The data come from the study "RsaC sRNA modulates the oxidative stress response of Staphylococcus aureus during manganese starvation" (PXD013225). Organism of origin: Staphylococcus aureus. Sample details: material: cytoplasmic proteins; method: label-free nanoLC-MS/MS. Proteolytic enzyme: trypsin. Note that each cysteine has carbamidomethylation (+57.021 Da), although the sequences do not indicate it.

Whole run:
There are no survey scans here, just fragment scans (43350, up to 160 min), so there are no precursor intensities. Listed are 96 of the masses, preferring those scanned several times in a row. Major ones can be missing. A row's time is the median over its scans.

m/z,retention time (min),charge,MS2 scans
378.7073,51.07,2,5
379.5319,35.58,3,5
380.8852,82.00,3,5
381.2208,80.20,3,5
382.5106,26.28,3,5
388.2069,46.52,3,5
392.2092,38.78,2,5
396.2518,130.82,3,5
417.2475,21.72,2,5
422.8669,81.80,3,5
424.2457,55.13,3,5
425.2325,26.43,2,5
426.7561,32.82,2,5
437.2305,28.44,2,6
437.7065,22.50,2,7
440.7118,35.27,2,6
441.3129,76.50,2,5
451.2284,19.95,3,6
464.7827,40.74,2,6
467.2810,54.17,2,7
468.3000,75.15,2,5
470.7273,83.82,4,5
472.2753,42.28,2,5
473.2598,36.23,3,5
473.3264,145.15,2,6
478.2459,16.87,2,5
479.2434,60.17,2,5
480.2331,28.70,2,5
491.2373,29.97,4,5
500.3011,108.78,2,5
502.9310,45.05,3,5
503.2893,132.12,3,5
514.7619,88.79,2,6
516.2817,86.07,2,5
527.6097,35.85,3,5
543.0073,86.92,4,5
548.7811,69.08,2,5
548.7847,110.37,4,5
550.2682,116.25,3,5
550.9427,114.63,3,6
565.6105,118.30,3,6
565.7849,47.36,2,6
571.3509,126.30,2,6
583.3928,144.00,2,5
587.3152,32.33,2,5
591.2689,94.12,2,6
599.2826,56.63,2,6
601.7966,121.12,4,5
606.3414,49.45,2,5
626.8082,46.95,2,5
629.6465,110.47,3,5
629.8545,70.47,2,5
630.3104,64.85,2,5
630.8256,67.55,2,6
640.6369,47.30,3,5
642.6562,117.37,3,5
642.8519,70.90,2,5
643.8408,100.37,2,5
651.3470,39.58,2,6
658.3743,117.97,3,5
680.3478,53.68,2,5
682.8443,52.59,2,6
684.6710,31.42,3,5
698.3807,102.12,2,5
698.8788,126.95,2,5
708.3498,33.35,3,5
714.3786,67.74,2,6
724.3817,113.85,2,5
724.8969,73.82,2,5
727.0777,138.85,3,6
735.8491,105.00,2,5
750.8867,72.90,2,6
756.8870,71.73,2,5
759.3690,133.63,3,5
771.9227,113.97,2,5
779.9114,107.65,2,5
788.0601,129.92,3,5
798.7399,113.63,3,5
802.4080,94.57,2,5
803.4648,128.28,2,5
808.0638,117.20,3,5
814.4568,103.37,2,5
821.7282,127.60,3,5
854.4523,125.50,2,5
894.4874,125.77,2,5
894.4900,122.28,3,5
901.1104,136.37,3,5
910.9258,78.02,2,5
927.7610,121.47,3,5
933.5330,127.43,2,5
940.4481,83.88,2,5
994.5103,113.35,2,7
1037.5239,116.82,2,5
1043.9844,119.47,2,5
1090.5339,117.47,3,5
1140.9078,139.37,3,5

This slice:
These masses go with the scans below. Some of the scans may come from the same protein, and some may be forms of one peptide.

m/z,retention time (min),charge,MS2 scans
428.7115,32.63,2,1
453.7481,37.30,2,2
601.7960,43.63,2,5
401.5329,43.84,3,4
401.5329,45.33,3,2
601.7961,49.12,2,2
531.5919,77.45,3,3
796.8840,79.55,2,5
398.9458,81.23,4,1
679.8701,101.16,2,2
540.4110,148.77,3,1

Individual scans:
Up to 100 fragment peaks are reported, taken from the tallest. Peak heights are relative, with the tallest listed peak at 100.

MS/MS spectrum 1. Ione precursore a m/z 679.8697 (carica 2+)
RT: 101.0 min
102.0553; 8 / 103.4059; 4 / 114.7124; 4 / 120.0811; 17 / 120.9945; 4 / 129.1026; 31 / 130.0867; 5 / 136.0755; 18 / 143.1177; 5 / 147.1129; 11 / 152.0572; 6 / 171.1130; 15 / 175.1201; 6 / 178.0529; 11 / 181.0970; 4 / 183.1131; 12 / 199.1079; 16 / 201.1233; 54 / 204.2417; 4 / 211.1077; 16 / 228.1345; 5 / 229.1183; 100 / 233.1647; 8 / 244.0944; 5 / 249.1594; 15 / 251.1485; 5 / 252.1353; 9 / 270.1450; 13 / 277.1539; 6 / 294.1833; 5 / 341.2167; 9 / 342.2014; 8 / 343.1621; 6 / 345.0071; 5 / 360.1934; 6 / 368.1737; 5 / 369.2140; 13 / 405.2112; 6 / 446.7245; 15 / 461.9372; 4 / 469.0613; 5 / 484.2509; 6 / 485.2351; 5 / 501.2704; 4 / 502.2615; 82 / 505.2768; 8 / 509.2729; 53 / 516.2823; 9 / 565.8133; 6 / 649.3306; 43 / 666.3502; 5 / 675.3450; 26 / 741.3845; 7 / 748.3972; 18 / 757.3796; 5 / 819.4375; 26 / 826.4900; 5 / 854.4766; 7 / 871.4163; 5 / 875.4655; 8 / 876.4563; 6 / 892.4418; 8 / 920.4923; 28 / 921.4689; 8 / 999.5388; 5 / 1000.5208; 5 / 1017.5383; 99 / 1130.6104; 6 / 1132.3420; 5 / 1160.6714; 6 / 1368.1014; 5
Fragment ions:
147.1129 y1
405.2112 y4
502.2615 y5
649.3306 y6
748.3972 y7
819.4375 y8
920.4923 y9
1017.5383 y10
509.2729 y10++
1130.6104 y11
565.8133 y11++
229.1183 b2
342.2014 b3
129.1026 y1-H2O
130.0867 y1-NH3
484.2509 y5-H2O
485.2351 y5-NH3
1000.5208 y10-NH3
211.1077 b2-H2O
102.0553 a1
201.1233 a2
143.1177 AV-CO internal
171.1130 AV internal
181.0970 PT-H2O internal
199.1079 PT internal
252.1353 PTA-H2O internal
270.1450 PTA internal
369.2140 PTAV internal
516.2823 PTAVF internal
120.0811 imm(F)
Plausible peptides:
1. EVIPTAVFPGSNK (confidence 99%)
From: nitrate reductase (quinone) (narG, A0A380DRZ8)

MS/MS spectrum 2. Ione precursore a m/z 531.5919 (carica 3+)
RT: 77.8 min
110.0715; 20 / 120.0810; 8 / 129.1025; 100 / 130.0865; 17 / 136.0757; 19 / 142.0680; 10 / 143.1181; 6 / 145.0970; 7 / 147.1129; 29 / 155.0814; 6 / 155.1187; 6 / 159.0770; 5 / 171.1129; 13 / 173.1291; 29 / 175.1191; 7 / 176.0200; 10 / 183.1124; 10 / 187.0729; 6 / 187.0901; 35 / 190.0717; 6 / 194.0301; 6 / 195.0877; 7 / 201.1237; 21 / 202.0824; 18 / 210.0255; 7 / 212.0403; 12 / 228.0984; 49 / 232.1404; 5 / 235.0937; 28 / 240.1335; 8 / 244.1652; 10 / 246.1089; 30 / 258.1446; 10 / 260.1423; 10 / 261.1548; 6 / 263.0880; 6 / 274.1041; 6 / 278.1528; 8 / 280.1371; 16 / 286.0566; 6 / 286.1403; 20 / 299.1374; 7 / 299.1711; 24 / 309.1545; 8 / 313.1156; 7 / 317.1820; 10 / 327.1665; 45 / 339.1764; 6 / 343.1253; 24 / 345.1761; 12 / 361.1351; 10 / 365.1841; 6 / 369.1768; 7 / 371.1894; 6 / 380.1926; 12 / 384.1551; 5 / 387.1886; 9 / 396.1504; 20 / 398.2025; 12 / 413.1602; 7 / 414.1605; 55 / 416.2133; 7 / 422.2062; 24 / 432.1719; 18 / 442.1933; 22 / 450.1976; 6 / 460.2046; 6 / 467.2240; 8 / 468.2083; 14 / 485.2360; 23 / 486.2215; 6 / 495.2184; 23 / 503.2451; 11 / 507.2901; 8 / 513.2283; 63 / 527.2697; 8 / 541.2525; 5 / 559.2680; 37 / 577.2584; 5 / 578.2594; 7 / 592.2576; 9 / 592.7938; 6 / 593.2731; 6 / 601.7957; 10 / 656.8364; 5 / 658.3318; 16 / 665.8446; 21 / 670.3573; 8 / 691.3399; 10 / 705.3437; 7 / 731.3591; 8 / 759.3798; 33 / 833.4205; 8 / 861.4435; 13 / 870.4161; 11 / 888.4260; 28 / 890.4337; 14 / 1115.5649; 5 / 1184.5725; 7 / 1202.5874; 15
Fragment ions:
147.1129 y1
278.1528 y2
365.1841 y3
422.2062 y4
559.2680 y5
280.1371 y5++
658.3318 y6
759.3798 y7
380.1926 y7++
888.4260 y8
1115.5649 y10
1202.5874 y11
601.7957 y11++
665.8446 y12++
731.3591 y13++
263.0880 b2
592.2576 b5
705.3437 b6
129.1025 y1-H2O
130.0865 y1-NH3
260.1423 y2-H2O
541.2525 y5-H2O
371.1894 y7-H2O++
870.4161 y8-H2O
1184.5725 y11-H2O
592.7938 y11-H2O++
593.2731 y11-NH3++
656.8364 y12-H2O++
187.0901 b3-H2O++
460.2046 b4-H2O
235.0937 a2
413.1602 HGSM internal
467.2240 ETVH internal
110.0715 imm(H)
Plausible peptides:
1. MMKSNIETVHGSMK (confidence 99%)
From: MntC (mntC, Q8VQS9)

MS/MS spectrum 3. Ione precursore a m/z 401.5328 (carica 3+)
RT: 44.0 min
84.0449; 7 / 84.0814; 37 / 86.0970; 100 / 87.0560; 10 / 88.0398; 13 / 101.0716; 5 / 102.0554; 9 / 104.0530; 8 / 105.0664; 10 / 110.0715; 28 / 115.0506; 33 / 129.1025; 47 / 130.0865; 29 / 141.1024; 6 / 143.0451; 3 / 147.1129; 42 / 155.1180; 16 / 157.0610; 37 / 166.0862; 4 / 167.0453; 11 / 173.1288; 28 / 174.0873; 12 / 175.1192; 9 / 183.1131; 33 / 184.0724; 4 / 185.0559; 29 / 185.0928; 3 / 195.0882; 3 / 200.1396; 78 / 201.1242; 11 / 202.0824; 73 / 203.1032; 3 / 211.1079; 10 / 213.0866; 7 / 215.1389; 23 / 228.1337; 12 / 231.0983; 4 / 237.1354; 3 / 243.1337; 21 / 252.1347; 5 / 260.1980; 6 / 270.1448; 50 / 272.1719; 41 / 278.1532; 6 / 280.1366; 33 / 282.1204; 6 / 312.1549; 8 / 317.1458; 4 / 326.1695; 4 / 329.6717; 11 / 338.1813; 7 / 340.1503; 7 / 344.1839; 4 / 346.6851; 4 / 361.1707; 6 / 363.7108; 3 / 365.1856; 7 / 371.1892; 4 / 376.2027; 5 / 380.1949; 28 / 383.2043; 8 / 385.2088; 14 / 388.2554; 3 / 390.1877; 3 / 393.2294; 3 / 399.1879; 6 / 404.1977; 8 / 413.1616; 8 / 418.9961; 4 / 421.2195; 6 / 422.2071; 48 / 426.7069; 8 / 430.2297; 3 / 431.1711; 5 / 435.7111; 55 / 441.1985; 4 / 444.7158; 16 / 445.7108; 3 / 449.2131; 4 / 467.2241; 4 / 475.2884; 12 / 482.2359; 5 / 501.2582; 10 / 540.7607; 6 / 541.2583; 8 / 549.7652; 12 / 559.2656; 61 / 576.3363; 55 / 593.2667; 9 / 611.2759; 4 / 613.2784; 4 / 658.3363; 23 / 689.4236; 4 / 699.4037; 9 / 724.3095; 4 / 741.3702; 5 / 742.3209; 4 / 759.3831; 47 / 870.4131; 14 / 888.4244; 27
Relative to scan 2, the neutral mass is about 390.18 Da lighter. The peaks in common include scan 2's y3, y4, y5, y5++, y6, y7, y7++ and y8. Moved by the same mass: that scan's b5 to 202.0824 (b2 here).
Fragment ions:
147.1129 y1
278.1532 y2
365.1856 y3
422.2071 y4
559.2656 y5
280.1366 y5++
658.3363 y6
329.6717 y6++
759.3831 y7
380.1949 y7++
888.4244 y8
444.7158 y8++
501.2582 y9++
202.0824 b2
129.1025 y1-H2O
130.0865 y1-NH3
404.1977 y4-H2O
541.2583 y5-H2O
741.3702 y7-H2O
371.1892 y7-H2O++
870.4131 y8-H2O
435.7111 y8-H2O++
549.7652 y10-NH3++
184.0724 b2-H2O
185.0559 b2-NH3
174.0873 a2
173.1288 TV-CO internal
183.1131 TV-H2O internal
195.0882 HG internal
200.1396 NI-CO internal
201.1242 TV internal
203.1032 ET-CO internal
213.0866 ET-H2O internal
215.1389 IE-CO internal
228.1337 NI internal
231.0983 ET internal
237.1354 VH internal
243.1337 IE internal
282.1204 HGS internal
326.1695 IET-H2O internal
338.1813 TVH internal
344.1839 IET internal
413.1616 HGSM internal
467.2241 ETVH internal
84.0449 imm(E-H2O)
84.0814 imm(K-NH3)
86.0970 imm(L/I)
87.0560 imm(N)
102.0554 imm(E)
104.0530 imm(M)
110.0715 imm(H)
Plausible peptides:
1. SNIETVHGSMK (confidence 99%)
From: MntC (mntC, Q8VQS9)

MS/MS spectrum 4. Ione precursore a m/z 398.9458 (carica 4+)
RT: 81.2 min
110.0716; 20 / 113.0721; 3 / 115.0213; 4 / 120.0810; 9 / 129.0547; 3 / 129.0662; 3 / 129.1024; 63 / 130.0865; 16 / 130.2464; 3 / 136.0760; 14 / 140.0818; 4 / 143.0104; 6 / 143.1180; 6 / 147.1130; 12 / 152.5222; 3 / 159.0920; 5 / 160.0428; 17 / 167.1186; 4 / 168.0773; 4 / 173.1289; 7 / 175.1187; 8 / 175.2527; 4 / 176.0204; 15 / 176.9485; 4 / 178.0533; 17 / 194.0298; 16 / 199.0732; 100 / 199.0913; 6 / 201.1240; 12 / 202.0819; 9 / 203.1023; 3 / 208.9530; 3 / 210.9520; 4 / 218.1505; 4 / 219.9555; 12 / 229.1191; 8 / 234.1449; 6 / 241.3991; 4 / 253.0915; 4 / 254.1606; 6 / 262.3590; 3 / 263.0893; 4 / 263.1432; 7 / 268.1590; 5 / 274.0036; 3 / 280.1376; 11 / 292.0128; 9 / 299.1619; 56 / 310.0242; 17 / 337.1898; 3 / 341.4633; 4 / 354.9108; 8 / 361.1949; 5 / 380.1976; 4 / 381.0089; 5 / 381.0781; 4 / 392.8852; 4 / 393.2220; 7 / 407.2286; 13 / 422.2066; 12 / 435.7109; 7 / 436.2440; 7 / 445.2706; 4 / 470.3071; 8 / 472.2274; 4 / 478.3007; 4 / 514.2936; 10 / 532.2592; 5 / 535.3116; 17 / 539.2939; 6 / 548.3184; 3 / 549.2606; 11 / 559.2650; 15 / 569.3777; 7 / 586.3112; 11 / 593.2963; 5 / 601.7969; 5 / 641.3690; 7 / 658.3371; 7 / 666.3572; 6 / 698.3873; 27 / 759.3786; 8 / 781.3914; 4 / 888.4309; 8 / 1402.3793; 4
Same neutral mass as scan 2, at another charge, but 3 min later. Recurring here: scan 2's y4, y5, y5++, y6, y7, y7++, y8 and y11++.
Fragment ions:
147.1130 y1
422.2066 y4
559.2650 y5
280.1376 y5++
658.3371 y6
759.3786 y7
380.1976 y7++
888.4309 y8
601.7969 y11++
263.0893 b2
129.1024 y1-H2O
130.0865 y1-NH3
435.7109 y8-H2O++
110.0716 imm(H)
Plausible peptides:
1. MMKSNIETVHGSMK (confidence 99%)
From: MntC (mntC, Q8VQS9)

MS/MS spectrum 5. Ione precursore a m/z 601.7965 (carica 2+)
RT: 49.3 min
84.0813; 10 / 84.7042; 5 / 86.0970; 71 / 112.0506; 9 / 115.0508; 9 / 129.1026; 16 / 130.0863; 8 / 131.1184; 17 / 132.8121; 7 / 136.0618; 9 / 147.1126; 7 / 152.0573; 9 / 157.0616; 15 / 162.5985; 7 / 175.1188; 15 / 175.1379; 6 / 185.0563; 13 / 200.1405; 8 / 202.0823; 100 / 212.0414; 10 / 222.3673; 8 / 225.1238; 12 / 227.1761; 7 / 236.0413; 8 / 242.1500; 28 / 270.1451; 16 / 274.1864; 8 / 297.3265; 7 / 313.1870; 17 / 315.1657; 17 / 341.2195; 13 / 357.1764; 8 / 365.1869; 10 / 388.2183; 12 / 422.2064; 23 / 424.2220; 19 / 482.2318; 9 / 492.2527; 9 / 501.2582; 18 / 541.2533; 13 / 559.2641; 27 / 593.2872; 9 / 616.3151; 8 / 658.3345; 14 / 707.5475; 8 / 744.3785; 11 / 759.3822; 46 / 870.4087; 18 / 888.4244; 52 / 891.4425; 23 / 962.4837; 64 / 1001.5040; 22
Same neutral mass as scan 3, at another charge, but 5 min later. Shared peaks include scan 3's y1, y3, y4, y5, y6, y7, y8 and y9++.
Fragment ions:
147.1126 y1
365.1869 y3
422.2064 y4
559.2641 y5
658.3345 y6
759.3822 y7
888.4244 y8
1001.5040 y9
501.2582 y9++
202.0823 b2
315.1657 b3
129.1026 y1-H2O
130.0863 y1-NH3
541.2533 y5-H2O
870.4087 y8-H2O
492.2527 y9-H2O++
185.0563 b2-NH3
593.2872 prec-NH3++
357.1764 NIE internal
84.0813 imm(K-NH3)
86.0970 imm(L/I)
Plausible peptides:
1. SNIETVHGSMK (confidence 99%)
From: MntC (mntC, Q8VQS9)
Likely also present: LQAFQQQNAR, charge 2, m/z 602.32; its peaks: y1 175.1188, b2 242.1500, b3 313.1870, y5 616.3151, y6 744.3785, y7 891.4425, y8 962.4837

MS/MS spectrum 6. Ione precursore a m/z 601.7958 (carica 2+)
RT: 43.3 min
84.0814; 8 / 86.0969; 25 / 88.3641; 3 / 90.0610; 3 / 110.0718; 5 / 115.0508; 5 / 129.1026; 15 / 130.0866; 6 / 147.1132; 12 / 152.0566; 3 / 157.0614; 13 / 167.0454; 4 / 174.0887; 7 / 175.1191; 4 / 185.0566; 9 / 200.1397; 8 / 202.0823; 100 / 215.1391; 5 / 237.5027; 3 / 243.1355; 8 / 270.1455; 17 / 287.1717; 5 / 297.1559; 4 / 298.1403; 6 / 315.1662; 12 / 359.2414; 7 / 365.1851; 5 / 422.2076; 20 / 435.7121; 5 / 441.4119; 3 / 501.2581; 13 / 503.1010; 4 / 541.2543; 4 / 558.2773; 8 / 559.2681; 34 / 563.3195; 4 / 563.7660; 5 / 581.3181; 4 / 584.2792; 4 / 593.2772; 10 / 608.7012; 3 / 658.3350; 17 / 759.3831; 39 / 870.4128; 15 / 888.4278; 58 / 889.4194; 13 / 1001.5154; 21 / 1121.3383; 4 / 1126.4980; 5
Same neutral mass as scan 3, at another charge. Shared peaks include that scan's y1, y3, y4, y5, y6, y7, y8 and y9++.
Fragment ions:
147.1132 y1
365.1851 y3
422.2076 y4
559.2681 y5
658.3350 y6
759.3831 y7
888.4278 y8
1001.5154 y9
501.2581 y9++
558.2773 y10++
202.0823 b2
315.1662 b3
129.1026 y1-H2O
130.0866 y1-NH3
541.2543 y5-H2O
870.4128 y8-H2O
435.7121 y8-H2O++
185.0566 b2-NH3
297.1559 b3-H2O
298.1403 b3-NH3
174.0887 a2
287.1717 a3
593.2772 prec-NH3++
215.1391 IE-CO internal
243.1355 IE internal
84.0814 imm(K-NH3)
86.0969 imm(L/I)
110.0718 imm(H)
Plausible peptides:
1. SNIETVHGSMK (confidence 99%)
From: MntC (mntC, Q8VQS9)

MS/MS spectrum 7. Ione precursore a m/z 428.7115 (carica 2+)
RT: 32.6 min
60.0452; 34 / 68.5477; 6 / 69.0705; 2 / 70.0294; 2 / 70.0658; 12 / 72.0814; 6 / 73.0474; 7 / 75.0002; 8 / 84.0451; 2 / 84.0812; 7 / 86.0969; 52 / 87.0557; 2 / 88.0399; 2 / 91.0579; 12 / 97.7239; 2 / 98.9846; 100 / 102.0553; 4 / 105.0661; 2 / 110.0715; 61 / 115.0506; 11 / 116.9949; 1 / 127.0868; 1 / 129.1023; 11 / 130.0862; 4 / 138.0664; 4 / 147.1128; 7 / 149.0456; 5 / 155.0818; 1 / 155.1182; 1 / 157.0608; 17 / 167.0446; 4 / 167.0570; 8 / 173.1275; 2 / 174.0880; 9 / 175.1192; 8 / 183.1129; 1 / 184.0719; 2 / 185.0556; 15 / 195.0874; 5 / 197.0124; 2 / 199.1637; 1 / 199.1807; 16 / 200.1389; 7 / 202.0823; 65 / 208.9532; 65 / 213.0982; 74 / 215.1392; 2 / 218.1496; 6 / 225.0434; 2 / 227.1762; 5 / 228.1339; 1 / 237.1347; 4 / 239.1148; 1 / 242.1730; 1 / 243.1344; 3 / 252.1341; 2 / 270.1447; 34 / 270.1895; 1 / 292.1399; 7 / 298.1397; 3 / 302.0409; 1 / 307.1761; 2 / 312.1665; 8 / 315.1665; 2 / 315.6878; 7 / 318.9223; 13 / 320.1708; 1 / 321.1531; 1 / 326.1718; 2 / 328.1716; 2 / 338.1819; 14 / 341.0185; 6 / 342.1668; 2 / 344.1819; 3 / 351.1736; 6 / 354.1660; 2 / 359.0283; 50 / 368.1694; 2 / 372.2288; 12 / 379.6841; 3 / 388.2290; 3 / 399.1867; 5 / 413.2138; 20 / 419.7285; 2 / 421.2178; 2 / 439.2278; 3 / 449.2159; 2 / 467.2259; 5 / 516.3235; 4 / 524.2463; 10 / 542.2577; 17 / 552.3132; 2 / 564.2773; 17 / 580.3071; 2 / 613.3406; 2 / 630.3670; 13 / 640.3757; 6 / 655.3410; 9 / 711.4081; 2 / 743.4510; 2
Relative to scan 3, this peptide measures about 346.17 Da lighter. Shared peaks include scan 3's b2. Moved by the same mass, divided by the ion's charge: that scan's y5 to 213.0982 (y2 here), y6 to 312.1665 (y3 here), y7 to 413.2138 (y4 here), y8 to 542.2577 (y5 here), y9++ to 328.1716 (y6++ here).
Fragment ions:
213.0982 y2
312.1665 y3
413.2138 y4
542.2577 y5
655.3410 y6
328.1716 y6++
202.0823 b2
315.1665 b3
195.0874 y2-H2O
524.2463 y5-H2O
184.0719 b2-H2O
185.0556 b2-NH3
298.1397 b3-NH3
60.0452 a1
174.0880 a2
320.1708 TVH-H2O internal
326.1718 IET-H2O internal
338.1819 TVH internal
344.1819 IET internal
467.2259 ETVH internal
72.0814 imm(V)
84.0451 imm(E-H2O)
86.0969 imm(L/I)
87.0557 imm(N)
102.0553 imm(E)
110.0715 imm(H)
Plausible peptides:
1. SNIETVHG (confidence 98%)
From: MntC (mntC, Q8VQS9)

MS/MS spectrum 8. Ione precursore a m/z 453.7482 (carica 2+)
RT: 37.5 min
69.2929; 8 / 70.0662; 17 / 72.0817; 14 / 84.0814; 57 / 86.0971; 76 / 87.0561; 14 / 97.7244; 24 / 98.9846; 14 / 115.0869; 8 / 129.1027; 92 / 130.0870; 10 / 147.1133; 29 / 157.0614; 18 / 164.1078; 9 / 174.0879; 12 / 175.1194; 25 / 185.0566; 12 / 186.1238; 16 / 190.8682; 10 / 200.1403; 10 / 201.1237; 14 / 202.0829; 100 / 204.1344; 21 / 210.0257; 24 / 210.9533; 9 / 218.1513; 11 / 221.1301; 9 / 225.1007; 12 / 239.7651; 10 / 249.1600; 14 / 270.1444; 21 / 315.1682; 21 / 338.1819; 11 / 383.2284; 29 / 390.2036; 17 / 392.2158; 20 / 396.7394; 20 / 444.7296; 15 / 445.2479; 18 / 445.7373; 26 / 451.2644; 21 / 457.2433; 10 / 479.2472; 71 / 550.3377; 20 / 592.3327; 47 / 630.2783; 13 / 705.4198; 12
Fragment ions:
147.1133 y1
218.1513 y2
392.2158 y4
479.2472 y5
592.3327 y6
705.4198 y7
202.0829 b2
315.1682 b3
129.1027 y1-H2O
130.0870 y1-NH3
200.1403 y2-H2O
201.1237 y2-NH3
185.0566 b2-NH3
174.0879 a2
84.0814 imm(K-NH3)
86.0971 imm(L/I)
87.0561 imm(N)
Plausible peptides:
1. SNLISSSAK (confidence 99%)
From: nitrate reductase (quinone) (narG, A0A380DRZ8)

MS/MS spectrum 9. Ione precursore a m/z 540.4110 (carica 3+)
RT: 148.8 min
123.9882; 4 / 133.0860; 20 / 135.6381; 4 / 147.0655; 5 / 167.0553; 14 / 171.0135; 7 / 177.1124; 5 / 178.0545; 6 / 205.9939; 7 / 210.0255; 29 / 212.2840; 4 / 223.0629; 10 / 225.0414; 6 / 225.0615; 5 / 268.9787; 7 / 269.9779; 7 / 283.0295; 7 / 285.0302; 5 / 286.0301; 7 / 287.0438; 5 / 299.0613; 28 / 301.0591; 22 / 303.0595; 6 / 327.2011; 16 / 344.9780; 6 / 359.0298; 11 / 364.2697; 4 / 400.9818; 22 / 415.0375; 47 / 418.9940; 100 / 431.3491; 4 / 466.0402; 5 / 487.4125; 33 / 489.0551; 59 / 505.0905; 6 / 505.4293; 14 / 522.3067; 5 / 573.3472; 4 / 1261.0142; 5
Fragment ions: no assignments
Plausible peptides: no peptide assigned

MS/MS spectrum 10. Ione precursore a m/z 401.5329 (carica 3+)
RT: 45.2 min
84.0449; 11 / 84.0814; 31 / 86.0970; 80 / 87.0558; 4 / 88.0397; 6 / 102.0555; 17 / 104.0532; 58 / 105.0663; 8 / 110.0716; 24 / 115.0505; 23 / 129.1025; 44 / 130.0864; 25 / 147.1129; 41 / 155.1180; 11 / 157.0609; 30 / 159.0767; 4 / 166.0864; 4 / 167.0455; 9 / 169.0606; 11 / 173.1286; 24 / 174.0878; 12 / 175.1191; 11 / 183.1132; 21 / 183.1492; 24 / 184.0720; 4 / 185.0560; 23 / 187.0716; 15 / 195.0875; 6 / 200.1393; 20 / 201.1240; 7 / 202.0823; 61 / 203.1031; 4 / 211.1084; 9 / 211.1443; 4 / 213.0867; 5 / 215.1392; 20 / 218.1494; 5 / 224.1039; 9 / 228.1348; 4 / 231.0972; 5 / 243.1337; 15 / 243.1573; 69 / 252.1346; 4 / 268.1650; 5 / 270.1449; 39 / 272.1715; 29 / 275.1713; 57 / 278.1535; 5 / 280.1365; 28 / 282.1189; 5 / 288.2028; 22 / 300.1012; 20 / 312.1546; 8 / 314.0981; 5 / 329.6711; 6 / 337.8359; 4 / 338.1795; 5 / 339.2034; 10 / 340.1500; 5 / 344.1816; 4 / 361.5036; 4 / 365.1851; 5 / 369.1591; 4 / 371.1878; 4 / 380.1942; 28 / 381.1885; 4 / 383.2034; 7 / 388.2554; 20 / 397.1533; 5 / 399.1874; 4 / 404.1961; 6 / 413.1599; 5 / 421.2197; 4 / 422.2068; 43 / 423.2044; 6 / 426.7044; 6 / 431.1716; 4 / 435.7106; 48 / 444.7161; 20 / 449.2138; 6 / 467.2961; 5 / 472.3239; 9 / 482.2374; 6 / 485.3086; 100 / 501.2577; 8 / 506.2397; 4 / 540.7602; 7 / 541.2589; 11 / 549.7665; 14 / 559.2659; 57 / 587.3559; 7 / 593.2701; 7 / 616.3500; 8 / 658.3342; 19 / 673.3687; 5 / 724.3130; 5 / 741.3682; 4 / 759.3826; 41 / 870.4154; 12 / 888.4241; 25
The same neutral mass as scan 6, in a different charge state, but 2 min later. Recurring here: that scan's y1, y3, y4, y5, y6, y7, y8 and y9++.
Fragment ions:
147.1129 y1
278.1535 y2
365.1851 y3
422.2068 y4
559.2659 y5
280.1365 y5++
658.3342 y6
329.6711 y6++
759.3826 y7
380.1942 y7++
888.4241 y8
444.7161 y8++
501.2577 y9++
202.0823 b2
129.1025 y1-H2O
130.0864 y1-NH3
404.1961 y4-H2O
541.2589 y5-H2O
741.3682 y7-H2O
371.1878 y7-H2O++
870.4154 y8-H2O
435.7106 y8-H2O++
549.7665 y10-NH3++
184.0720 b2-H2O
185.0560 b2-NH3
174.0878 a2
173.1286 TV-CO internal
183.1132 TV-H2O internal
195.0875 HG internal
200.1393 NI-CO internal
201.1240 TV internal
203.1031 ET-CO internal
213.0867 ET-H2O internal
215.1392 IE-CO internal
228.1348 NI internal
231.0972 ET internal
243.1337 IE internal
282.1189 HGS internal
338.1795 TVH internal
344.1816 IET internal
381.1885 VHGS internal
413.1599 HGSM internal
84.0449 imm(E-H2O)
84.0814 imm(K-NH3)
86.0970 imm(L/I)
87.0558 imm(N)
102.0555 imm(E)
104.0532 imm(M)
110.0716 imm(H)
Plausible peptides:
1. SNIETVHGSMK (confidence 99%)
From: MntC (mntC, Q8VQS9)

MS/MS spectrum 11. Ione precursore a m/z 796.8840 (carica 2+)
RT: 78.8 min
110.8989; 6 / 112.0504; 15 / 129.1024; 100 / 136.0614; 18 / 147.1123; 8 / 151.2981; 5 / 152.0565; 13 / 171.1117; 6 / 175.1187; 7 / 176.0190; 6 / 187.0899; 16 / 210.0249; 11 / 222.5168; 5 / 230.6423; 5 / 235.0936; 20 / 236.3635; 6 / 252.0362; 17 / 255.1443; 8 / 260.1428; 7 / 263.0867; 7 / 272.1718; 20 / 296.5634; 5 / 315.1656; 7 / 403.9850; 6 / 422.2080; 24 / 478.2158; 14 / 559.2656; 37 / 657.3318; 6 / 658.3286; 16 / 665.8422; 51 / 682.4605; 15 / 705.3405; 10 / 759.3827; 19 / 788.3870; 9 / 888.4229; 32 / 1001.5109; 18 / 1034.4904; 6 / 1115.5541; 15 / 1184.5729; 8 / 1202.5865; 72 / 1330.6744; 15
Same neutral mass as scan 2, at another charge. The peaks in common include that scan's y4, y5, y6, y7, y8, y10, y11 and y12++.
Fragment ions:
147.1123 y1
422.2080 y4
559.2656 y5
658.3286 y6
759.3827 y7
888.4229 y8
1001.5109 y9
1115.5541 y10
1202.5865 y11
1330.6744 y12
665.8422 y12++
263.0867 b2
478.2158 b4
705.3405 b6
1034.4904 b9
129.1024 y1-H2O
260.1428 y2-H2O
1184.5729 y11-H2O
657.3318 y12-NH3++
235.0936 a2
315.1656 SNI internal
Plausible peptides:
1. MMKSNIETVHGSMK (confidence 99%)
From: MntC (mntC, Q8VQS9)

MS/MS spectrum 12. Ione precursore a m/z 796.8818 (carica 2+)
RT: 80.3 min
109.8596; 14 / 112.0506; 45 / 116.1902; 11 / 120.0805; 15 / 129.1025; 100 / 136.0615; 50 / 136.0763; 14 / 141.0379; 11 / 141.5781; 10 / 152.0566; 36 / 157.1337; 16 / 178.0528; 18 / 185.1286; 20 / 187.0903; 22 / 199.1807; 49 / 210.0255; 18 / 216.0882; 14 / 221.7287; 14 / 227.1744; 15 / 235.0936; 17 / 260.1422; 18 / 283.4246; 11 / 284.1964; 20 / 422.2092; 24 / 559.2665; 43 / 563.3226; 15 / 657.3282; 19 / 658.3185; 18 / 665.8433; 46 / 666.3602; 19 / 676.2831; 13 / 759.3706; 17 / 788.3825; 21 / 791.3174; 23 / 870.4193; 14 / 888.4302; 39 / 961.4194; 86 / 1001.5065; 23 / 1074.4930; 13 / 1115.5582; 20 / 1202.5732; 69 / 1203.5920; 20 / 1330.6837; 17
The same precursor as scan 11. Shared peaks include that scan's y5, y7, y8, y9, y10, y11, y12 and y12++.
Fragment ions:
422.2092 y4
559.2665 y5
759.3706 y7
888.4302 y8
1001.5065 y9
1115.5582 y10
1202.5732 y11
1330.6837 y12
665.8433 y12++
658.3185 b12++
129.1025 y1-H2O
260.1422 y2-H2O
870.4193 y8-H2O
657.3282 y12-NH3++
235.0936 a2
788.3825 prec-NH3++
Plausible peptides:
1. MMKSNIETVHGSMK (confidence 99%)
From: MntC (mntC, Q8VQS9)

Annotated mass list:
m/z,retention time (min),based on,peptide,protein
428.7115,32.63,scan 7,SNIETVHG,mntC
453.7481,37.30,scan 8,SNLISSSAK,narG
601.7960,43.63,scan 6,SNIETVHGSMK,mntC
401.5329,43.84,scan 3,SNIETVHGSMK,mntC
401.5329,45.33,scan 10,SNIETVHGSMK,mntC
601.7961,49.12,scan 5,SNIETVHGSMK,mntC
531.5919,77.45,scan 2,MMKSNIETVHGSMK,mntC
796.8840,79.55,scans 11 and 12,MMKSNIETVHGSMK,mntC
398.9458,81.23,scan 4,MMKSNIETVHGSMK,mntC
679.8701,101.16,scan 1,EVIPTAVFPGSNK,narG
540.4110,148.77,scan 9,unassigned,-

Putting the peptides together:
- Scans 1 and 8: 2 peptides of nitrate reductase (quinone) (narG, A0A380DRZ8). These scans cover residues 738-746 and 1031-1043 of its 1261 residues.
- Scans 2, 3, 4, 5, 6, 7, 10, 11 and 12: 3 peptides of MntC (mntC, Q8VQS9). These scans cover residues 299-312 of its 312 residues.